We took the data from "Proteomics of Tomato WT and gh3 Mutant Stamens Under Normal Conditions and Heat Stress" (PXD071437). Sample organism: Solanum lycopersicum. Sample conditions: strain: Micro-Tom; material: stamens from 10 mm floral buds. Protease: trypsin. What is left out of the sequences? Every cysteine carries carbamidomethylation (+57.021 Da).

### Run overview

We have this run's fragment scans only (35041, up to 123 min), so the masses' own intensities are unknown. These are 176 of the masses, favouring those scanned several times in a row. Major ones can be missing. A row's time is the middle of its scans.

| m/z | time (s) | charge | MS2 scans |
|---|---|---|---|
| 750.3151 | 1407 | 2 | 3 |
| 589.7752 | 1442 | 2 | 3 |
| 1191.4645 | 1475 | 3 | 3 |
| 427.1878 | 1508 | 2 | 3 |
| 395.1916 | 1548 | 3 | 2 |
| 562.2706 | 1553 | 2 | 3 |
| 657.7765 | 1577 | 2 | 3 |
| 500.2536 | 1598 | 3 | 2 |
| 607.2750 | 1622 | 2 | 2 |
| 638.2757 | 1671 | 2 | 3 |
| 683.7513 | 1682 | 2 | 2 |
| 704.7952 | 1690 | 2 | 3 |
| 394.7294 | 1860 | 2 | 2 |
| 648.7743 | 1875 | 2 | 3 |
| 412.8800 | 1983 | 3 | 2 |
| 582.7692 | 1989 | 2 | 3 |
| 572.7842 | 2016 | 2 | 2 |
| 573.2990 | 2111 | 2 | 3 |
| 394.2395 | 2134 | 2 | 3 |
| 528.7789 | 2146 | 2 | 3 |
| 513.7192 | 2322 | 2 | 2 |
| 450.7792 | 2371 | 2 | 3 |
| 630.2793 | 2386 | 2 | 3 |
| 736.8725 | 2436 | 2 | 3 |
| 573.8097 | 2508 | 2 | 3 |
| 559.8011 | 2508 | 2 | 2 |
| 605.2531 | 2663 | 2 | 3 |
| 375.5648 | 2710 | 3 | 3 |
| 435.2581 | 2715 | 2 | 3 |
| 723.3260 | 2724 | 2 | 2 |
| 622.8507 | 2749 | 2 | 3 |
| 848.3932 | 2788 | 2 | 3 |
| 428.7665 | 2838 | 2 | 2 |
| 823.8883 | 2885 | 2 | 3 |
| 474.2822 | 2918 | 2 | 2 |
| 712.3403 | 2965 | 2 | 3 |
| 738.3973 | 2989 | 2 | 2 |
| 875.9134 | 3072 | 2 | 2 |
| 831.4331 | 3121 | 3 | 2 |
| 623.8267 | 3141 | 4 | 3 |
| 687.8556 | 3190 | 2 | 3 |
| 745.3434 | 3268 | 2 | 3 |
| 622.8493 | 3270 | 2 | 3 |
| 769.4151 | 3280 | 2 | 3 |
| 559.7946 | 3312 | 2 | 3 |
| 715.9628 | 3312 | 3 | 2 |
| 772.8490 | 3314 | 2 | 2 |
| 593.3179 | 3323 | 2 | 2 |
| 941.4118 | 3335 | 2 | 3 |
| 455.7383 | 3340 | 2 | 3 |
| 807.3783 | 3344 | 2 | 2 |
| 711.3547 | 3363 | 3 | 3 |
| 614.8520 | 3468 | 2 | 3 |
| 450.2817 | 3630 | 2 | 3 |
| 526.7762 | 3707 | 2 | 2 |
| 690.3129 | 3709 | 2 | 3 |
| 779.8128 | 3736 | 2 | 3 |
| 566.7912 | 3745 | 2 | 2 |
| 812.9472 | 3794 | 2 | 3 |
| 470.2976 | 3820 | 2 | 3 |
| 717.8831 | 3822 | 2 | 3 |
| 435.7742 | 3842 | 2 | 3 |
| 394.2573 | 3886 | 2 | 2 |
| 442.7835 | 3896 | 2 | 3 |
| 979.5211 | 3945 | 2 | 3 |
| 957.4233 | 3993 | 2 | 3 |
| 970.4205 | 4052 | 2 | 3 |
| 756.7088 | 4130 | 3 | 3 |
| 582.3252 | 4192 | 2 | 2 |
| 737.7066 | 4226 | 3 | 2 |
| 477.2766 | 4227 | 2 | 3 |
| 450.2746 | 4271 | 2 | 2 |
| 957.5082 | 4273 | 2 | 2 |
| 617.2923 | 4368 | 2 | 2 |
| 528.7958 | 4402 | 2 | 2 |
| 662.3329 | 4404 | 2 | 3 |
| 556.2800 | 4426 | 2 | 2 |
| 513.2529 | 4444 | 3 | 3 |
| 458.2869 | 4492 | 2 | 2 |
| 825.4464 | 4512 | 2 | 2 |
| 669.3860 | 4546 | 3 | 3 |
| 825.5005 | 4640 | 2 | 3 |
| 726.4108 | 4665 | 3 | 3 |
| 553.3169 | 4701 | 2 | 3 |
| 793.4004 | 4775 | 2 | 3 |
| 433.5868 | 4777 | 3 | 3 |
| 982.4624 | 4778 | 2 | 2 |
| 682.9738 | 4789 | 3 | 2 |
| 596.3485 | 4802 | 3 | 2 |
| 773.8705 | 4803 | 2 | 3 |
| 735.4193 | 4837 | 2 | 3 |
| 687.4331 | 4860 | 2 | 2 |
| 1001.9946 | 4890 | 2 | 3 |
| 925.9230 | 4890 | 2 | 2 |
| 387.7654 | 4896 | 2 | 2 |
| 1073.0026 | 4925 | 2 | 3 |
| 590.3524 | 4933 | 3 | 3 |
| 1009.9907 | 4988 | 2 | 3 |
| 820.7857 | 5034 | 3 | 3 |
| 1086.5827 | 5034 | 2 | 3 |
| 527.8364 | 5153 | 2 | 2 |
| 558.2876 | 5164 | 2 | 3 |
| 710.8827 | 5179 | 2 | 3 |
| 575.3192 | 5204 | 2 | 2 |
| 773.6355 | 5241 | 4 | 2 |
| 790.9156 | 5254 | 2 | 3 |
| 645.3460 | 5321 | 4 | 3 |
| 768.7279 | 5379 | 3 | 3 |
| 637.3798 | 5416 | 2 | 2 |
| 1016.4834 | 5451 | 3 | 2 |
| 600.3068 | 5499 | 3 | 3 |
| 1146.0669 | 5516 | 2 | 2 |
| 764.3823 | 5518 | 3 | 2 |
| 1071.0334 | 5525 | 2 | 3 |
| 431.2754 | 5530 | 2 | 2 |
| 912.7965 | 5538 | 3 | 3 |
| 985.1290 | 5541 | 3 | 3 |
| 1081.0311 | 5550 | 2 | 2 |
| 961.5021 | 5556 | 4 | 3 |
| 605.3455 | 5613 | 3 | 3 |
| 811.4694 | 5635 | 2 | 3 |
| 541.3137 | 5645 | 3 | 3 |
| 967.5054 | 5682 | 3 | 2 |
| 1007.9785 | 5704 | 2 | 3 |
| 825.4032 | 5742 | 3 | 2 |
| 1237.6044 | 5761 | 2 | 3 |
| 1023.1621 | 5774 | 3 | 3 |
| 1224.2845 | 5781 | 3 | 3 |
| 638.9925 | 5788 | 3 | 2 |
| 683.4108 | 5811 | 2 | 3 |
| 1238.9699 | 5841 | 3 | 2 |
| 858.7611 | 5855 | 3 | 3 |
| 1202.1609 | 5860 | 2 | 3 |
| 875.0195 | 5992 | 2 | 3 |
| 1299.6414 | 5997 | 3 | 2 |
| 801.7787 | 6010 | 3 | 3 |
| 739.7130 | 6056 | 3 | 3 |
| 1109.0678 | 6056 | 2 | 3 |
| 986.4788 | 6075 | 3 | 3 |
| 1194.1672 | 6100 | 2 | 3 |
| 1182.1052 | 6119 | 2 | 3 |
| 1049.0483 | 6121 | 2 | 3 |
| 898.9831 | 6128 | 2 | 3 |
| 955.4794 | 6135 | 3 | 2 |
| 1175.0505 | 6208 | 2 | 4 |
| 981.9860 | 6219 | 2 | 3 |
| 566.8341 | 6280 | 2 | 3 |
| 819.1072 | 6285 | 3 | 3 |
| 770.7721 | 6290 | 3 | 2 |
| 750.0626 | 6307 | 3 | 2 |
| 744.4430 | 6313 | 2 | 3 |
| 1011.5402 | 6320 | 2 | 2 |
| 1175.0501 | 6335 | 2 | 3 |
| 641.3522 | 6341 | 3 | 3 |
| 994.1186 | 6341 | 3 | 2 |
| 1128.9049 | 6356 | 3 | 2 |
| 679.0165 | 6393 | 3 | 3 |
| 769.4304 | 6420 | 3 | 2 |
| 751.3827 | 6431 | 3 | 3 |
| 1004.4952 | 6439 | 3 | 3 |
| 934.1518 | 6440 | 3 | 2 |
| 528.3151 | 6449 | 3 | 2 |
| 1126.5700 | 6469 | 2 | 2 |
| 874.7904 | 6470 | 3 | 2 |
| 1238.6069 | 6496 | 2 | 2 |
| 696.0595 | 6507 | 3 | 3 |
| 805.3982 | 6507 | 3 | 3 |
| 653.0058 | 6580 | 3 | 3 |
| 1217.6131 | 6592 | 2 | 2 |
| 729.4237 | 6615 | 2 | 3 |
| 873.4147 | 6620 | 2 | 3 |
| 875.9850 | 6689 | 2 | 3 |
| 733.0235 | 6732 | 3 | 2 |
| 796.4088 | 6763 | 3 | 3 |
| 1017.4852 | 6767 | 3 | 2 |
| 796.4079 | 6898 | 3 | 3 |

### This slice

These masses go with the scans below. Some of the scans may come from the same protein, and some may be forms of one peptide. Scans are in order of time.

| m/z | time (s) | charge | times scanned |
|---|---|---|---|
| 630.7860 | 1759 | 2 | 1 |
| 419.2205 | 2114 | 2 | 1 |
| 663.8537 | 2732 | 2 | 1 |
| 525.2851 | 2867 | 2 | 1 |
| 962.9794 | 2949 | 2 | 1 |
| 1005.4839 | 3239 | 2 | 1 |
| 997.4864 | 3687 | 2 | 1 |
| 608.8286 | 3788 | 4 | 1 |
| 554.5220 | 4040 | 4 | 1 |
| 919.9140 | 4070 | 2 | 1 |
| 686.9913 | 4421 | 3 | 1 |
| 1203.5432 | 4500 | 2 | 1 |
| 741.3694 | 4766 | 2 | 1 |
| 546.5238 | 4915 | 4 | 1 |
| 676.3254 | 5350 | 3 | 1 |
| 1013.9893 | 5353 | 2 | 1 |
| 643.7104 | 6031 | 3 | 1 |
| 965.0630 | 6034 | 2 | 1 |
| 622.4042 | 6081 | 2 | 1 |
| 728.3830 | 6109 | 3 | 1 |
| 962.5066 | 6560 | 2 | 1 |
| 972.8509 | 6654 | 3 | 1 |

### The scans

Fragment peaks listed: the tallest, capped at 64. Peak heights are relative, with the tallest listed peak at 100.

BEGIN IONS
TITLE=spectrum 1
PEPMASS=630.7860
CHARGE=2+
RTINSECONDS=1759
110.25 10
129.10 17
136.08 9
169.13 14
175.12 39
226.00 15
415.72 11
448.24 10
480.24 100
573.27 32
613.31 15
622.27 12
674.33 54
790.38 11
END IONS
Fragment ions: 175.12 y1 +R | 448.24 y3 +LC | 674.33 y5 +PE | 415.72 y6++ +R | 480.24 y7++ +E | 573.27 y9++ +AD | 622.27 precursor-NH3++
Leading candidate: DADERPELCR
Confidence: secure, 99%
Protein: Uncharacterized protein (LOC101253501, A0A3Q7H255)

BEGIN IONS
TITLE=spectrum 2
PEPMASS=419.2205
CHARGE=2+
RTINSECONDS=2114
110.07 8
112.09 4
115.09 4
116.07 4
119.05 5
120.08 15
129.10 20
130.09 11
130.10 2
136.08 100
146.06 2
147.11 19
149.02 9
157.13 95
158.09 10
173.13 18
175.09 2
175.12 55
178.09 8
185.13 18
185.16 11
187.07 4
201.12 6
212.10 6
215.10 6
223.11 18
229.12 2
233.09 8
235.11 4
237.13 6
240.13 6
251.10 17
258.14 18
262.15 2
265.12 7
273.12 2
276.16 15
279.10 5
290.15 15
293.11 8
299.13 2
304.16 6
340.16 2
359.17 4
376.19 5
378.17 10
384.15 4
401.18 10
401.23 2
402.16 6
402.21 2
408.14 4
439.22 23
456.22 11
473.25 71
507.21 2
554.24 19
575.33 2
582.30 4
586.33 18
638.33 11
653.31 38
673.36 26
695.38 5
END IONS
Fragment ions: 147.11 y1 +K | 276.16 y2 +E | 439.22 y3 +Y | 554.24 y4 +D | 653.31 y5 +V | 185.13 b2 +AI | 129.10 y1-H2O | 130.09 y1-NH3 | 258.14 y2-H2O | 157.13 a2 | 215.10 int(VD) | 251.10 int(DY-CO) | 265.12 int(YE-CO) | 279.10 int(DY) | 293.11 int(YE) | 378.17 int(VDY) | 408.14 int(DYE) | 507.21 int(VDYE) | 136.08 imm Y
Leading candidate: AIVDYEK
Confidence: probable, 90%
Protein: S-adenosylmethionine synthase 1 (SAM1, P43280)

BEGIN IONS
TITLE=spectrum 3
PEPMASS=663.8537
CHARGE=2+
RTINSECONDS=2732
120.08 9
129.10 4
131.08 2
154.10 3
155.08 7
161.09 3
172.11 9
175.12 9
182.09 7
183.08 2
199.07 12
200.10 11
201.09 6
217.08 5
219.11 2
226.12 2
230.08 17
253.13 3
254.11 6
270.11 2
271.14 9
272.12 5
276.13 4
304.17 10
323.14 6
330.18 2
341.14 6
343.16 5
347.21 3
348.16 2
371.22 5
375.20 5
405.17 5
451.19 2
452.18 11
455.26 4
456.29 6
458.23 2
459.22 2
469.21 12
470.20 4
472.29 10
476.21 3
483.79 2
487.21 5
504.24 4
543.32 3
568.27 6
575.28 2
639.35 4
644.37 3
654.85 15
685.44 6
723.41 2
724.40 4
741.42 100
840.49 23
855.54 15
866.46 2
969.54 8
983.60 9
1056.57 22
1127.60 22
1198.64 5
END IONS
Fragment ions: 175.12 y1 +R | 472.29 y4 +PLS | 543.32 y5 +A | 644.37 y6 +T | 741.42 y7 +P | 371.22 y7++ | 840.49 y8 +V | 969.54 y9 +E | 1056.57 y10 +S | 1127.60 y11 +A | 1198.64 y12 +A | 200.10 b2 +QA | 271.14 b3 +A | 487.21 b5 +SE | 455.26 y4-NH3 | 723.41 y7-H2O | 724.40 y7-NH3 | 182.09 b2-H2O | 183.08 b2-NH3 | 253.13 b3-H2O | 254.11 b3-NH3 | 341.14 b4-NH3 | 469.21 b5-H2O | 568.27 b6-H2O | 172.11 a2 | 459.22 a5 | 654.85 precursor-H2O++ | 199.07 int(SE-H2O) | 217.08 int(SE)
Leading candidate: QAASEVPTAPLSR
Confidence: secure, 99%
Protein: Uncharacterized protein (LOC101253501, A0A3Q7H255)

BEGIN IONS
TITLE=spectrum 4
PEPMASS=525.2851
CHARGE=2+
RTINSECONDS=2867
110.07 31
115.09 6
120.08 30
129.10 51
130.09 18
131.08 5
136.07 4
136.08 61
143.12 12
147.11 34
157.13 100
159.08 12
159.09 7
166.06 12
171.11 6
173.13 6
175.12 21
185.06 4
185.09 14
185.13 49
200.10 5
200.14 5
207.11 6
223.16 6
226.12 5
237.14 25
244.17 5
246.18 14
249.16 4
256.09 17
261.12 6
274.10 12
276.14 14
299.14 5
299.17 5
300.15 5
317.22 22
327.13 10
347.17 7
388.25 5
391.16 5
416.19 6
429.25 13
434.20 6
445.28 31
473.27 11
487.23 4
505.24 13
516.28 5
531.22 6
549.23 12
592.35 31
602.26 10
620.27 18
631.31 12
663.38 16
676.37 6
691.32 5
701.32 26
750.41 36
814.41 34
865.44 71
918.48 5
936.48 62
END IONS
Fragment ions: 147.11 y1 +K | 246.18 y2 +V | 317.22 y3 +A | 388.25 y4 +A | 445.28 y5 +G | 592.35 y6 +F | 663.38 y7 +A | 750.41 y8 +S | 865.44 y9 +D | 936.48 y10 +A | 185.13 b2 +IA | 300.15 b3 +D | 129.10 y1-H2O | 130.09 y1-NH3 | 918.48 y10-H2O | 157.13 a2 | 516.28 precursor-H2O++ | 131.08 int(SA-CO) | 143.12 int(AV-CO) | 159.08 int(SA) | 171.11 int(AV) | 200.10 int(GAA) | 256.09 int(ADS-H2O) | 274.10 int(ADS) | 276.14 int(AFG) | 299.17 int(GAAV) | 347.17 int(AFGA) | 120.08 imm F
Leading candidate: IADSAFGAAVK
Confidence: secure, 99%
Protein: Uncharacterized protein (LOC101253501, A0A3Q7H255)

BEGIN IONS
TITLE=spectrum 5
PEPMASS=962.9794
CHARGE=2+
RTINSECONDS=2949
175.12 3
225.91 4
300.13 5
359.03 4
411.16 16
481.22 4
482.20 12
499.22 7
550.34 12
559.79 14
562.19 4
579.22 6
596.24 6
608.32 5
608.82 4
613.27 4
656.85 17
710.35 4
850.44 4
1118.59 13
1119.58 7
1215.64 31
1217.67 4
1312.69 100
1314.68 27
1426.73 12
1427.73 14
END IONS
Fragment ions: 175.12 y1 +R | 550.34 y4 +YIV | 1118.59 y10 | 559.79 y10++ | 1215.64 y11 +P | 608.32 y11++ | 1312.69 y12 +P | 656.85 y12++ | 1426.73 y13 +N | 300.13 b3 +QGN | 499.22 b5 +QA | 613.27 b6 +N | 411.16 b4-NH3 | 481.22 b5-H2O | 482.20 b5-NH3 | 596.24 b6-NH3 | 1427.73 y13 13C
Leading candidate: QGNQANPPPPATSDYIVR
Confidence: probable, 90%
Protein: Uncharacterized protein (LOC101253501, A0A3Q7H255)

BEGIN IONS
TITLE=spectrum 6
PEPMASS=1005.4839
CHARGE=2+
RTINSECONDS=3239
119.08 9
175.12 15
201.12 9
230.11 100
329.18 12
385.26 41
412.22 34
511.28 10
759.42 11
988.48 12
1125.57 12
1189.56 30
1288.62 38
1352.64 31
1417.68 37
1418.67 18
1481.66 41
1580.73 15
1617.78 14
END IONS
Fragment ions: 175.12 y1 +R | 385.26 y3 +PI | 759.42 y7 | 988.48 y9 +DN | 1189.56 y11 +SN | 1352.64 y12 +Y | 1481.66 y13 +E | 1580.73 y14 +V | 230.11 b2 +TQ | 329.18 b3 +V | 1125.57 y11-CH4SO | 1288.62 y12-CH4SO | 1617.78 y15-CH4SO | 412.22 b4-H2O | 511.28 b5-H2O | 201.12 int(VT)
Leading candidate: TQVTVEYSNDNGAM(ox)VPIR
Confidence: secure, 99%
Protein: S-adenosylmethionine synthase 1 (SAM1, P43280)

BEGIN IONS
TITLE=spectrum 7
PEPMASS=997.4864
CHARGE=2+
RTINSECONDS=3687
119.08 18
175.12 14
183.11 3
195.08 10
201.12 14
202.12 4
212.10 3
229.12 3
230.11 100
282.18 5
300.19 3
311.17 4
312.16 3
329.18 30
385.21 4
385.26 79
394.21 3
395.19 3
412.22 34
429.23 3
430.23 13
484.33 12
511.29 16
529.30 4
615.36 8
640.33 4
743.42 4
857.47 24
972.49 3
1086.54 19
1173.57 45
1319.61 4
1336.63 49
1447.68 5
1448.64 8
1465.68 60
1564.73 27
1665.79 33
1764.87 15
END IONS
Compared with scan 6, the neutral mass is about 15.99 Da lighter. Recurring here: scan 6's b2, b3, y1 and y3. Shifted by that mass: that scan's y7 to 743.42, y9 to 972.49, y11 to 1173.57, y12 to 1336.63, y13 to 1465.68.
Fragment ions: 175.12 y1 +R | 385.26 y3 +PI | 484.33 y4 +V | 615.36 y5 +M | 743.42 y7 +GA | 857.47 y8 +N | 972.49 y9 +D | 1086.54 y10 +N | 1173.57 y11 +S | 1336.63 y12 +Y | 1465.68 y13 +E | 1564.73 y14 +V | 1665.79 y15 +T | 1764.87 y16 +V | 230.11 b2 +TQ | 329.18 b3 +V | 430.23 b4 +T | 529.30 b5 +V | 1319.61 y12-NH3 | 1447.68 y13-H2O | 1448.64 y13-NH3 | 212.10 b2-H2O | 311.17 b3-H2O | 312.16 b3-NH3 | 412.22 b4-H2O | 511.29 b5-H2O | 640.33 b6-H2O | 202.12 a2 | 183.11 int(VT-H2O) | 201.12 int(VT) | 229.12 int(VE) | 282.18 int(VTV-H2O) | 300.19 int(VTV) | 429.23 int(VTVE)
Leading candidate: TQVTVEYSNDNGAMVPIR
Confidence: secure, 99%
Protein: S-adenosylmethionine synthase 1 (SAM1, P43280)

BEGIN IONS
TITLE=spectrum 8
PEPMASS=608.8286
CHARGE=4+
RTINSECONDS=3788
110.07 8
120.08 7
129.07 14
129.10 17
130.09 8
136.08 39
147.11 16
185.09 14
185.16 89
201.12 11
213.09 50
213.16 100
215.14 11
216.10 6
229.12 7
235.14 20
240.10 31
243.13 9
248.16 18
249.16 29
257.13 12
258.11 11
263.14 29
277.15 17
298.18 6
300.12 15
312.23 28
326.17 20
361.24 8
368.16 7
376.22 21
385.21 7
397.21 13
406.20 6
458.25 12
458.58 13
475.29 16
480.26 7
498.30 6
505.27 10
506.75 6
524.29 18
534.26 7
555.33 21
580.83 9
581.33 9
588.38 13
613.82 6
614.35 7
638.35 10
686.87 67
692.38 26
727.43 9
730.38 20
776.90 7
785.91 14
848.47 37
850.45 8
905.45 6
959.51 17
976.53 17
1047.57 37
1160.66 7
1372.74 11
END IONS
Fragment ions: 147.11 y1 +K | 248.16 y2 +T | 361.24 y3 +L | 498.30 y4 +H | 555.33 y5 +G | 692.38 y6 +H | 848.47 y8 +GV | 976.53 y9 +Q | 1047.57 y10 +A | 524.29 y10++ | 1160.66 y11 +I | 580.83 y11++ | 638.35 y12++ +D | 1372.74 y13 +P | 686.87 y13++ | 458.25 y13+++ | 730.38 y14++ +S | 213.16 b2 +VL | 312.23 b3 +V | 475.29 b4 +Y | 588.38 b5 +I | 129.10 y1-H2O | 130.09 y1-NH3 | 959.51 y9-NH3 | 480.26 y9-NH3++ | 785.91 y15-NH3++ | 185.16 a2 | 185.09 int(SP) | 201.12 int(DI-CO) | 213.09 int(PD) | 215.14 int(LT) | 216.10 int(QS) | 229.12 int(DI) | 235.14 int(VY-CO) | 240.10 int(EQ-H2O) | 243.13 int(IE) | 249.16 int(YI-CO) | 257.13 int(QQ) | 258.11 int(EQ) | 263.14 int(VY) | 277.15 int(YI) | 300.12 int(SPD) | 326.17 int(PDI) | 376.22 int(LVY) | 397.21 int(PDIA) | 406.20 int(YIE) | 505.27 int(VYIE) | 534.26 int(YIEQ) | 110.07 imm H | 136.08 imm Y | 458.58 y13+++ 13C | 581.33 y11++ 13C
Leading candidate: VLVYIEQQSPDIAQGVHGHLTK
Confidence: secure, 99%
Protein: S-adenosylmethionine synthase 1 (SAM1, P43280)

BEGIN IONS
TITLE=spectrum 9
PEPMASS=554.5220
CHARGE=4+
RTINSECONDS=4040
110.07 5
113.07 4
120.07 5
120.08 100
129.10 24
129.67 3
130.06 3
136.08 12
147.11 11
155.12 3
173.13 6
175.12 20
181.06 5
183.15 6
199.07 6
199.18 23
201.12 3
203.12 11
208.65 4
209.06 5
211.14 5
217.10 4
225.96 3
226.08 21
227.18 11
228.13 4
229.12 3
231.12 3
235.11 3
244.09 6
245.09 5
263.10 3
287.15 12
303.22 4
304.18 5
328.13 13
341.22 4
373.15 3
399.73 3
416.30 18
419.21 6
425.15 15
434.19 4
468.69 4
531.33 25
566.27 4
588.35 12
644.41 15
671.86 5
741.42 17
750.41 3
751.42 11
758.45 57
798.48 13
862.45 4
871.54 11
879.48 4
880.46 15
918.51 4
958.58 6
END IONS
Fragment ions: 175.12 y1 +R | 303.22 y2 +K | 416.30 y3 +L | 208.65 y3++ | 531.33 y4 +D | 644.41 y5 +L | 758.45 y6 +N | 871.54 y7 +I | 958.58 y8 +S | 244.09 b2 +EN | 741.42 y6-NH3 | 226.08 b2-H2O | 373.15 b3-H2O | 173.13 int(SI-CO) | 201.12 int(SI) | 228.13 int(IN) | 229.12 int(LD) | 235.11 int(FD-CO) | 263.10 int(FD) | 304.18 int(FR) | 341.22 int(INL) | 419.21 int(DFR) | 566.27 int(FDFR) | 120.08 imm F
Leading candidate: ENFDFRPGM(ox)M(ox)SINLDLKR
Confidence: secure, 98%
Protein: S-adenosylmethionine synthase 1 (SAM1, P43280)

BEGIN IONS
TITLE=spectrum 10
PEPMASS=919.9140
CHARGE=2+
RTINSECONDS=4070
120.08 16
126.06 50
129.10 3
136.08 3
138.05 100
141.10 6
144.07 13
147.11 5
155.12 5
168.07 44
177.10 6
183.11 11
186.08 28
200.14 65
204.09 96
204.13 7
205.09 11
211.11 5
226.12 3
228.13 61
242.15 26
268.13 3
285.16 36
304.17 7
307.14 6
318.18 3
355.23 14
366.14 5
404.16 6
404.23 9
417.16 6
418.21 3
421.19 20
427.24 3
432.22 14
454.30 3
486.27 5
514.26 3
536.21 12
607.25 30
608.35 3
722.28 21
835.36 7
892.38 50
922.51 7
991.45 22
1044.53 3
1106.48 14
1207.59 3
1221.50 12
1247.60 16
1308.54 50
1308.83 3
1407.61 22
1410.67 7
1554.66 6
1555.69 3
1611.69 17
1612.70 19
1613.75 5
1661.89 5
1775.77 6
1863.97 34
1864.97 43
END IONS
Fragment ions: 147.11 y1 +K | 307.14 y2 +C | 421.19 y3 +N | 536.21 y4 +D | 607.25 y5 +A | 722.28 y6 +D | 835.36 y7 +L | 892.38 y8 +G | 991.45 y9 +V | 1106.48 y10 +D | 1221.50 y11 +D | 1308.54 y12 +S | 1407.61 y13 +V | 1554.66 y14 +F | 1611.69 y15 +G | 228.13 b2 +NI | 285.16 b3 +G | 432.22 b4 +F | 129.10 y1-H2O | 404.16 y3-NH3 | 211.11 b2-NH3 | 268.13 b3-NH3 | 514.26 b5-NH3 | 200.14 a2 | 404.23 a4 | 304.17 int(GFV) | 318.18 int(IGF) | 417.16 int(VSDD) | 120.08 imm F | 1612.70 y15 13C
Leading candidate: NIGFVSDDVGLDADNCK
Confidence: secure, 99%
Protein: S-adenosylmethionine synthase 1 (SAM1, P43280)

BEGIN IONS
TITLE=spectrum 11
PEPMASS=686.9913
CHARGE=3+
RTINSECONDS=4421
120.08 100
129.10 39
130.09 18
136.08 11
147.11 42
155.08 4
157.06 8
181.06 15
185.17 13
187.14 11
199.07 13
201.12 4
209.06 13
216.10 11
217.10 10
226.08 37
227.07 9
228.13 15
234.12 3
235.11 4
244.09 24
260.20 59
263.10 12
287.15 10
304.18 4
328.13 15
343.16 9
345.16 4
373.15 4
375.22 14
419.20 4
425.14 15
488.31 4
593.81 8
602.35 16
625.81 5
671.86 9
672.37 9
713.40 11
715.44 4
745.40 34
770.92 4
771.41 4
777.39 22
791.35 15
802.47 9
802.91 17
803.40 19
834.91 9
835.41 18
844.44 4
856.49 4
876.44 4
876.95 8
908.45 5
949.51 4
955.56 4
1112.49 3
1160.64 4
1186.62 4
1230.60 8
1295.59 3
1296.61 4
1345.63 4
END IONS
Against scan 9, the neutral mass is about 156.11 Da lighter. Shared peaks include scan 9's b2. Moved by the same mass: scan 9's y2 to 147.11 (y1 here), y3 to 260.20 (y2 here), y4 to 375.22 (y3 here), y5 to 488.31 (y4 here), y6 to 602.35 (y5 here).
Fragment ions: 147.11 y1 +K | 260.20 y2 +L | 375.22 y3 +D | 488.31 y4 +L | 602.35 y5 +N | 715.44 y6 +I | 802.47 y7 +S | 949.51 y8 +M(ox) | 625.81 y11++ +PGM(ox) | 777.39 y13++ +FR | 834.91 y14++ +D | 908.45 y15++ +F | 244.09 b2 +EN | 129.10 y1-H2O | 130.09 y1-NH3 | 1186.62 y11-CH4SO | 593.81 y11-CH4SO++ | 745.40 y13-CH4SO++ | 802.91 y14-CH4SO++ | 876.44 y15-CH4SO++ | 226.08 b2-H2O | 227.07 b2-NH3 | 373.15 b3-H2O | 791.35 b6-H2O | 216.10 a2 | 155.08 int(PG) | 201.12 int(SI) | 228.13 int(IN) | 235.11 int(FD-CO) | 263.10 int(FD) | 304.18 int(FR) | 343.16 int(NLD) | 419.20 int(DFR) | 120.08 imm F
Leading candidate: ENFDFRPGM(ox)M(ox)SINLDLK
Confidence: secure, 99%
Protein: S-adenosylmethionine synthase 1 (SAM1, P43280)

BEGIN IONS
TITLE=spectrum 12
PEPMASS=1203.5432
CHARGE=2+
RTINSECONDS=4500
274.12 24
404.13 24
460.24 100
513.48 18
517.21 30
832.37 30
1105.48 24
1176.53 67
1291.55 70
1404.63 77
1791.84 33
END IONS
Fragment ions: 460.24 y4 | 832.37 y7 +EQD | 1105.48 y9 +CL | 1176.53 y10 +A | 1291.55 y11 +D | 1404.63 y12 +L | 274.12 b2 +LC | 517.21 b4 +DQ | 404.13 int(CDQ)
Leading candidate: LCDQVSDAILDACLEQDPESK
Confidence: uncertain, 45%
Other contenders: LCDQISDAVLDACLEQDPESK (uncertain, 40%)
More than one sequence is compatible with the scan.
Protein: S-adenosylmethionine synthase 3 (SAM3, P43282), if the peptide is right

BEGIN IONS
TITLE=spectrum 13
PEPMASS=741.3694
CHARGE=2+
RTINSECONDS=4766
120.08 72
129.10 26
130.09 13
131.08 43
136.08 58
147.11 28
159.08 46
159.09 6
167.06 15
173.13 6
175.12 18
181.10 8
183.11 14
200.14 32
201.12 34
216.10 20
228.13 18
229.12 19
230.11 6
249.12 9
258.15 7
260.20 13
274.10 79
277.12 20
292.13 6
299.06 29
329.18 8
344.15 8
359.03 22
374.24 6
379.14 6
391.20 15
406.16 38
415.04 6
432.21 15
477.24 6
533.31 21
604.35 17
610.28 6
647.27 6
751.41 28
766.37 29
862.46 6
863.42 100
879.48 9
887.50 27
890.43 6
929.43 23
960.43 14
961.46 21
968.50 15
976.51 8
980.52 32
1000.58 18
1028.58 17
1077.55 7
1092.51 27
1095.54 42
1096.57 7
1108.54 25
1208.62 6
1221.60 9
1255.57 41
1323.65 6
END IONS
Fragment ions: 147.11 y1 +K | 260.20 y2 +L | 533.31 y4 +CI | 604.35 y5 +A | 751.41 y6 +F | 879.48 y7 +Q | 980.52 y8 +T | 1095.54 y9 +D | 1208.62 y10 +L | 1323.65 y11 +D | 159.08 b2 +SA | 274.10 b3 +D | 129.10 y1-H2O | 130.09 y1-NH3 | 862.46 y7-NH3 | 1077.55 y9-H2O | 131.08 a2 | 379.14 int(FAC) | 120.08 imm F
Leading candidate: SADLDTQFACILK
Confidence: secure, 99%
Protein: Uncharacterized protein (LOC101253501, A0A3Q7H255)
Probable second peptide in the scan: NLYYYFVESER, 2+, precursor 741.85. Ions: 175.12 y1 | 228.13 b2 | 391.20 b3 | 766.37 y6 | 929.43 y7 | 1092.51 b8 | 1255.57 y9

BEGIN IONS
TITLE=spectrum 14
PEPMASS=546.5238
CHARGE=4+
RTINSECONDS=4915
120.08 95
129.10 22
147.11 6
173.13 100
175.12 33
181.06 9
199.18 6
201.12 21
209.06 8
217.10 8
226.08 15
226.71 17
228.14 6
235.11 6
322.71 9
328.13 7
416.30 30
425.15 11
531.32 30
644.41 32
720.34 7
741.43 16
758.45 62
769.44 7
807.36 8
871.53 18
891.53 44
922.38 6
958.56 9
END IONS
Against scan 9, the neutral mass is about 31.99 Da lighter. The peaks in common include that scan's y1, y3, y4, y5, y6, y7 and y8.
Fragment ions: 175.12 y1 +R | 416.30 y3 +LK | 531.32 y4 +D | 644.41 y5 +L | 322.71 y5++ | 758.45 y6 +N | 871.53 y7 +I | 958.56 y8 +S | 741.43 y6-NH3 | 226.08 b2-H2O | 173.13 int(SI-CO) | 201.12 int(SI) | 228.14 int(IN) | 120.08 imm F
Leading candidate: ENFDFRPGMMSINLDLKR
Confidence: probable, 90%
Protein: S-adenosylmethionine synthase 1 (SAM1, P43280)

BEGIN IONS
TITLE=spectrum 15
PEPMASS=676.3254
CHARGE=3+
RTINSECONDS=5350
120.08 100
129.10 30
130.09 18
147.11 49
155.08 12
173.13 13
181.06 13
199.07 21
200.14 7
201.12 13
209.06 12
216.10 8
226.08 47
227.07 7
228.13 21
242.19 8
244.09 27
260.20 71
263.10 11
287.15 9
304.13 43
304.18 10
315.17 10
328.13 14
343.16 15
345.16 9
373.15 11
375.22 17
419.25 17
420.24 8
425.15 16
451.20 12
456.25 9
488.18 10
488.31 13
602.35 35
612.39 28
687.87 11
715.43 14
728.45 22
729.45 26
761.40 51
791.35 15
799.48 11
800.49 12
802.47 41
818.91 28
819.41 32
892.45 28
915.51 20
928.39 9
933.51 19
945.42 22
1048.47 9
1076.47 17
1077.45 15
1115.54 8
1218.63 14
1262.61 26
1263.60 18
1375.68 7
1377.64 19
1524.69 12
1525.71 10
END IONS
Against scan 11, the neutral mass is about 32.00 Da lighter. Shared peaks include that scan's b2, y1, y2, y3, y4, y5, y6 and y7. Shifted by that mass, divided by the ion's charge: that scan's y13++ to 761.40, y14++ to 818.91, y15++ to 892.45.
Fragment ions: 147.11 y1 +K | 260.20 y2 +L | 375.22 y3 +D | 488.31 y4 +L | 602.35 y5 +N | 715.43 y6 +I | 802.47 y7 +S | 933.51 y8 +M | 687.87 y12++ | 761.40 y13++ +F | 818.91 y14++ +D | 892.45 y15++ +F | 244.09 b2 +EN | 129.10 y1-H2O | 130.09 y1-NH3 | 242.19 y2-H2O | 226.08 b2-H2O | 227.07 b2-NH3 | 373.15 b3-H2O | 488.18 b4-H2O | 791.35 b6-H2O | 945.42 b8-H2O | 1076.47 b9-H2O | 1077.45 b9-NH3 | 216.10 a2 | 155.08 int(PG) | 173.13 int(SI-CO) | 200.14 int(IN-CO) | 201.12 int(SI) | 228.13 int(IN) | 263.10 int(FD) | 304.18 int(FR) | 315.17 int(SIN) | 343.16 int(NLD) | 456.25 int(INLD) | 120.08 imm F | 819.41 y14++ 13C
Leading candidate: ENFDFRPGMMSINLDLK
Confidence: probable, 90%
Protein: S-adenosylmethionine synthase 1 (SAM1, P43280)

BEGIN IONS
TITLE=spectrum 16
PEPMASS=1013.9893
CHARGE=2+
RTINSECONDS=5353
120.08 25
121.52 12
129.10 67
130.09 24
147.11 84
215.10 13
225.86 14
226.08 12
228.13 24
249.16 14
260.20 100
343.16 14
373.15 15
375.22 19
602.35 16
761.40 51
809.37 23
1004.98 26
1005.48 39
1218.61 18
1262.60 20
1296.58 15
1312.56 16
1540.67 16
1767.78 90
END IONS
The same neutral mass as scan 15, at another charge and at about the same time. The peaks in common include scan 15's y1, y2, y3, y5 and y13++.
Fragment ions: 147.11 y1 +K | 260.20 y2 +L | 375.22 y3 +D | 602.35 y5 +NL | 1218.61 y11 | 761.40 y13++ +FR | 809.37 b6 | 1312.56 b11 | 1767.78 b15 | 129.10 y1-H2O | 130.09 y1-NH3 | 226.08 b2-H2O | 373.15 b3-H2O | 1004.98 precursor-H2O++ | 1005.48 precursor-NH3++ | 228.13 int(IN) | 343.16 int(NLD) | 120.08 imm F
Leading candidate: ENFDFRPGMMSINLDLK
Confidence: probable, 90%
Protein: S-adenosylmethionine synthase 1 (SAM1, P43280)

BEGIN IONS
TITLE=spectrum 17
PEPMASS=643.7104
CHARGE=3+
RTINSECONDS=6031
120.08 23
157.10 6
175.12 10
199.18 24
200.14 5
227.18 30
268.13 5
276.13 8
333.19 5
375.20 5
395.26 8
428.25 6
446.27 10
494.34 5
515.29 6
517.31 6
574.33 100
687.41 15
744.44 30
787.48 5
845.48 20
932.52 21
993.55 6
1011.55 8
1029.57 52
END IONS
Fragment ions: 175.12 y1 +R | 333.19 y3 +SA | 446.27 y4 +L | 517.31 y5 +A | 574.33 y6 +G | 687.41 y7 +I | 744.44 y8 +G | 845.48 y9 +T | 932.52 y10 +S | 1029.57 y11 +P | 515.29 y11++ | 227.18 b2 +LL | 787.48 b7 | 1011.55 y11-H2O | 199.18 a2 | 276.13 int(FQ) | 375.20 int(VFQ) | 428.25 int(QSVL) | 120.08 imm F
Leading candidate: LLVFQSVLPSTGIGALSAR
Confidence: secure, 99%
Protein: Uncharacterized protein (LOC101253501, A0A3Q7H255)

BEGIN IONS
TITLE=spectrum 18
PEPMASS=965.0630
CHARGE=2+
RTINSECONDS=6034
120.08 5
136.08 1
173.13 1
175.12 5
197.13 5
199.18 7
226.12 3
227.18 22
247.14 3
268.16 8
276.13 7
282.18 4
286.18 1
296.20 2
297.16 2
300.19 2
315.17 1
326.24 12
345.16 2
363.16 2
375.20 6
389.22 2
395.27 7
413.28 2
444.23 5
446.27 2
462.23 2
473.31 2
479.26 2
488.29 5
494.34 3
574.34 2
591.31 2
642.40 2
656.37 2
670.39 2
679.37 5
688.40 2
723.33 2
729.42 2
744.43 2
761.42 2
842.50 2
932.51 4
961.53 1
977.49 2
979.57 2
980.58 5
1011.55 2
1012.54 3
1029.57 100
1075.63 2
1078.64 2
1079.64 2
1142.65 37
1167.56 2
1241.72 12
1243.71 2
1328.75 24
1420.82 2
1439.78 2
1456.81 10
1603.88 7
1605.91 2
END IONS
Same neutral mass as scan 17, at another charge and at about the same time. Recurring here: scan 17's b2, y1, y4, y6, y8, y10 and y11.
Fragment ions: 175.12 y1 +R | 446.27 y4 +LSA | 574.34 y6 +GA | 744.43 y8 +GI | 932.51 y10 +ST | 1029.57 y11 +P | 1142.65 y12 +L | 1241.72 y13 +V | 1328.75 y14 +S | 1456.81 y15 +Q | 1603.88 y16 +F | 227.18 b2 +LL | 326.24 b3 +V | 473.31 b4 +F | 688.40 b6 +QS | 1011.55 y11-H2O | 1012.54 y11-NH3 | 656.37 y14-NH3++ | 1439.78 y15-NH3 | 670.39 b6-H2O | 980.58 b9-NH3 | 199.18 a2 | 247.14 int(VF) | 276.13 int(FQ) | 282.18 int(SVL-H2O) | 297.16 int(QSV-H2O) | 300.19 int(SVL) | 315.17 int(QSV) | 345.16 int(FQS-H2O) | 363.16 int(FQS) | 375.20 int(VFQ) | 462.23 int(VFQS) | 488.29 int(LVFQ) | 120.08 imm F
Leading candidate: LLVFQSVLPSTGIGALSAR
Confidence: secure, 99%
Protein: Uncharacterized protein (LOC101253501, A0A3Q7H255)

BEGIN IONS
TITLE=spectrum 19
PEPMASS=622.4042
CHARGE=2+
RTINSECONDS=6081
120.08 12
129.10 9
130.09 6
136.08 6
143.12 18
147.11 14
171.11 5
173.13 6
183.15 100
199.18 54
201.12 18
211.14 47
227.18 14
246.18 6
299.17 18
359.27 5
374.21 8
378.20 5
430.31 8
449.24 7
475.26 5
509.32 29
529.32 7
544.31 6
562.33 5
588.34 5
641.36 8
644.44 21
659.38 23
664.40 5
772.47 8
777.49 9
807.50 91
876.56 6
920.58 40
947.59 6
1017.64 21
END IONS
Fragment ions: 147.11 y1 +K | 246.18 y2 +V | 359.27 y3 +L | 430.31 y4 +A | 644.44 y6 +TL | 807.50 y7 +Y | 920.58 y8 +L | 1017.64 y9 +P | 509.32 y9++ | 227.18 b2 +LL | 129.10 y1-H2O | 130.09 y1-NH3 | 199.18 a2 | 183.15 int(LP-CO) | 211.14 int(LP) | 374.21 int(PLY) | 378.20 int(LYT) | 475.26 int(PLYT) | 588.34 int(PLYTL) | 659.38 int(PLYTLA) | 136.08 imm Y
Leading candidate: LLPLYTLALVK
Confidence: secure, 99%
Protein: Uncharacterized protein (LOC101253501, A0A3Q7H255)
Probable second peptide in the scan: AVQAVLLSFLGK, 2+, precursor 623.38. Ions: 171.11 b2 | 299.17 b3 | 664.40 y6 | 777.49 y7 | 876.56 y8 | 947.59 y9

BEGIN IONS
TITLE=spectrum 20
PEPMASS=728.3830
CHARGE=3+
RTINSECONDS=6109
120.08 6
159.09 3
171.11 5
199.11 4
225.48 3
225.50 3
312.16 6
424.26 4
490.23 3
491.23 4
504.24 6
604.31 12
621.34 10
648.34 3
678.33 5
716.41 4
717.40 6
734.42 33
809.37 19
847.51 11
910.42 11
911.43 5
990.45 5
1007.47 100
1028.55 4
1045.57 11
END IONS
Fragment ions: 678.33 y5 | 809.37 y6 +M | 910.42 y7 +T | 1007.47 y8 +P | 504.24 y8++ | 621.34 b5 | 734.42 b6 +L | 847.51 b7 +L | 424.26 b7++ | 990.45 y8-NH3 | 490.23 b4-H2O | 491.23 b4-NH3 | 604.31 b5-NH3 | 716.41 b6-H2O | 717.40 b6-NH3 | 1045.57 b9-H2O | 171.11 int(PT-CO) | 199.11 int(PT) | 120.08 imm F
Leading candidate: QHLELLLESIPTMFQNNR
Confidence: probable, 90%
Protein: Uncharacterized protein (LOC101253501, A0A3Q7H255)

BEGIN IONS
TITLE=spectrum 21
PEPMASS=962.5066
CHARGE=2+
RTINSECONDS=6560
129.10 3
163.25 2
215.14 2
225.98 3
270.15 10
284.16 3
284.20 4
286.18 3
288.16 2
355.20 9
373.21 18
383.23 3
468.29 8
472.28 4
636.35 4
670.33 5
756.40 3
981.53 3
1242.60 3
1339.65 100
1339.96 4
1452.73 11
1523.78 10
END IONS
Fragment ions: 636.35 y5 | 981.53 y8 +TML | 1242.60 y10 +CT | 1339.65 y11 +P | 670.33 y11++ | 1452.73 y12 +L | 1523.78 y13 +A | 288.16 b3 +VST | 472.28 b5 +LA | 270.15 b3-H2O | 383.23 b4-H2O | 215.14 int(TL) | 286.18 int(TLA) | 373.21 int(STLA)
Leading candidate: VSTLALPCTTMLSNLFR
Confidence: probable, 90%
Protein: Uncharacterized protein (LOC101253501, A0A3Q7H255)

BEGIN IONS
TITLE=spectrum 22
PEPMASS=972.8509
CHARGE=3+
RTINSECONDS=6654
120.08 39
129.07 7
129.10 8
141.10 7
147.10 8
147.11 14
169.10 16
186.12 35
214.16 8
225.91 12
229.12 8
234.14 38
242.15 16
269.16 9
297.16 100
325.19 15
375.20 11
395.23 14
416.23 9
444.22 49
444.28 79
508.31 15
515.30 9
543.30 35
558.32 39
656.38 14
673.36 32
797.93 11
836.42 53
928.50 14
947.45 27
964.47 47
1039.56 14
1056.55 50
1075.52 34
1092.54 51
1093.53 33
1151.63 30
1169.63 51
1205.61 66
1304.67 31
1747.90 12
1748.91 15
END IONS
Fragment ions: 147.11 y1 +K | 234.14 y2 +S | 444.28 y4 +PL | 558.32 y5 +N | 673.36 y6 +D | 836.42 y7 +Y | 964.47 y8 +Q | 1092.54 y9 +Q | 1205.61 y10 +L | 1304.67 y11 +V | 1747.90 y15 | 242.15 b2 +QL | 1056.55 b10 | 1169.63 b11 +I | 129.10 y1-H2O | 947.45 y8-NH3 | 1075.52 y9-NH3 | 395.23 b4-NH3 | 508.31 b5-NH3 | 1151.63 b11-H2O | 214.16 a2 | 141.10 int(PA-CO) | 169.10 int(PA) | 229.12 int(VE) | 297.16 int(PAQ) | 325.19 int(NPL) | 375.20 int(QFV) | 444.22 int(PAQF) | 543.30 int(PAQFV) | 656.38 int(PAQFVL) | 120.08 imm F | 1748.91 y15 13C
Leading candidate: QLLGISSVEEIPAQFVLQQYDNPLSK
Confidence: secure, 99%
Protein: Uncharacterized protein (LOC101253501, A0A3Q7H255)

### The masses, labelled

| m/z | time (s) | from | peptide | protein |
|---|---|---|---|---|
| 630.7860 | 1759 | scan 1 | DADERPELCR | Uncharacterized protein (A0A3Q7H255) |
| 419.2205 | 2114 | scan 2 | AIVDYEK | SAM1 |
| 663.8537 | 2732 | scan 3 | QAASEVPTAPLSR | Uncharacterized protein (A0A3Q7H255) |
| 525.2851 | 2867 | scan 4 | IADSAFGAAVK | Uncharacterized protein (A0A3Q7H255) |
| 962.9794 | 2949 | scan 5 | QGNQANPPPPATSDYIVR | Uncharacterized protein (A0A3Q7H255) |
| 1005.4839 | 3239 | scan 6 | TQVTVEYSNDNGAM(ox)VPIR | SAM1 |
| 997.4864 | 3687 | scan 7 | TQVTVEYSNDNGAMVPIR | SAM1 |
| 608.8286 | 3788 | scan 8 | VLVYIEQQSPDIAQGVHGHLTK | SAM1 |
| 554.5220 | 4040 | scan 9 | ENFDFRPGM(ox)M(ox)SINLDLKR | SAM1 |
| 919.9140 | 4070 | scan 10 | NIGFVSDDVGLDADNCK | SAM1 |
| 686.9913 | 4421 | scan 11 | ENFDFRPGM(ox)M(ox)SINLDLK | SAM1 |
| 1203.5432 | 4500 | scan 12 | LCDQVSDAILDACLEQDPESK (only a guess) | SAM3, if the peptide is right |
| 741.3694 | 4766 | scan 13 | SADLDTQFACILK | Uncharacterized protein (A0A3Q7H255) |
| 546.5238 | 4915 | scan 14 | ENFDFRPGMMSINLDLKR | SAM1 |
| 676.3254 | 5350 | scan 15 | ENFDFRPGMMSINLDLK | SAM1 |
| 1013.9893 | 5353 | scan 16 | ENFDFRPGMMSINLDLK | SAM1 |
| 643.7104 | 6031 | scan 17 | LLVFQSVLPSTGIGALSAR | Uncharacterized protein (A0A3Q7H255) |
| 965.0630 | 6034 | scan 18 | LLVFQSVLPSTGIGALSAR | Uncharacterized protein (A0A3Q7H255) |
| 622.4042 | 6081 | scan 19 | LLPLYTLALVK | Uncharacterized protein (A0A3Q7H255) |
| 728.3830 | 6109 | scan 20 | QHLELLLESIPTMFQNNR | Uncharacterized protein (A0A3Q7H255) |
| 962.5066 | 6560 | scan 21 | VSTLALPCTTMLSNLFR | Uncharacterized protein (A0A3Q7H255) |
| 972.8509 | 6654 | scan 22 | QLLGISSVEEIPAQFVLQQYDNPLSK | Uncharacterized protein (A0A3Q7H255) |

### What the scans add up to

- Scans 1, 3, 4, 5, 13, 17, 18, 19, 20, 21 and 22: 10 peptides of Uncharacterized protein (LOC101253501, A0A3Q7H255). These scans cover residues 329-346, 454-463, 571-599, 612-630, 800-842, 879-889 and 981-1006 of its 1069 residues.
- Scans 2, 6, 7, 8, 9, 10, 11, 14, 15 and 16: 6 peptides of S-adenosylmethionine synthase 1 (SAM1, P43280). These scans cover residues 61-67, 75-113, 170-187 and 339-356 of its 393 residues.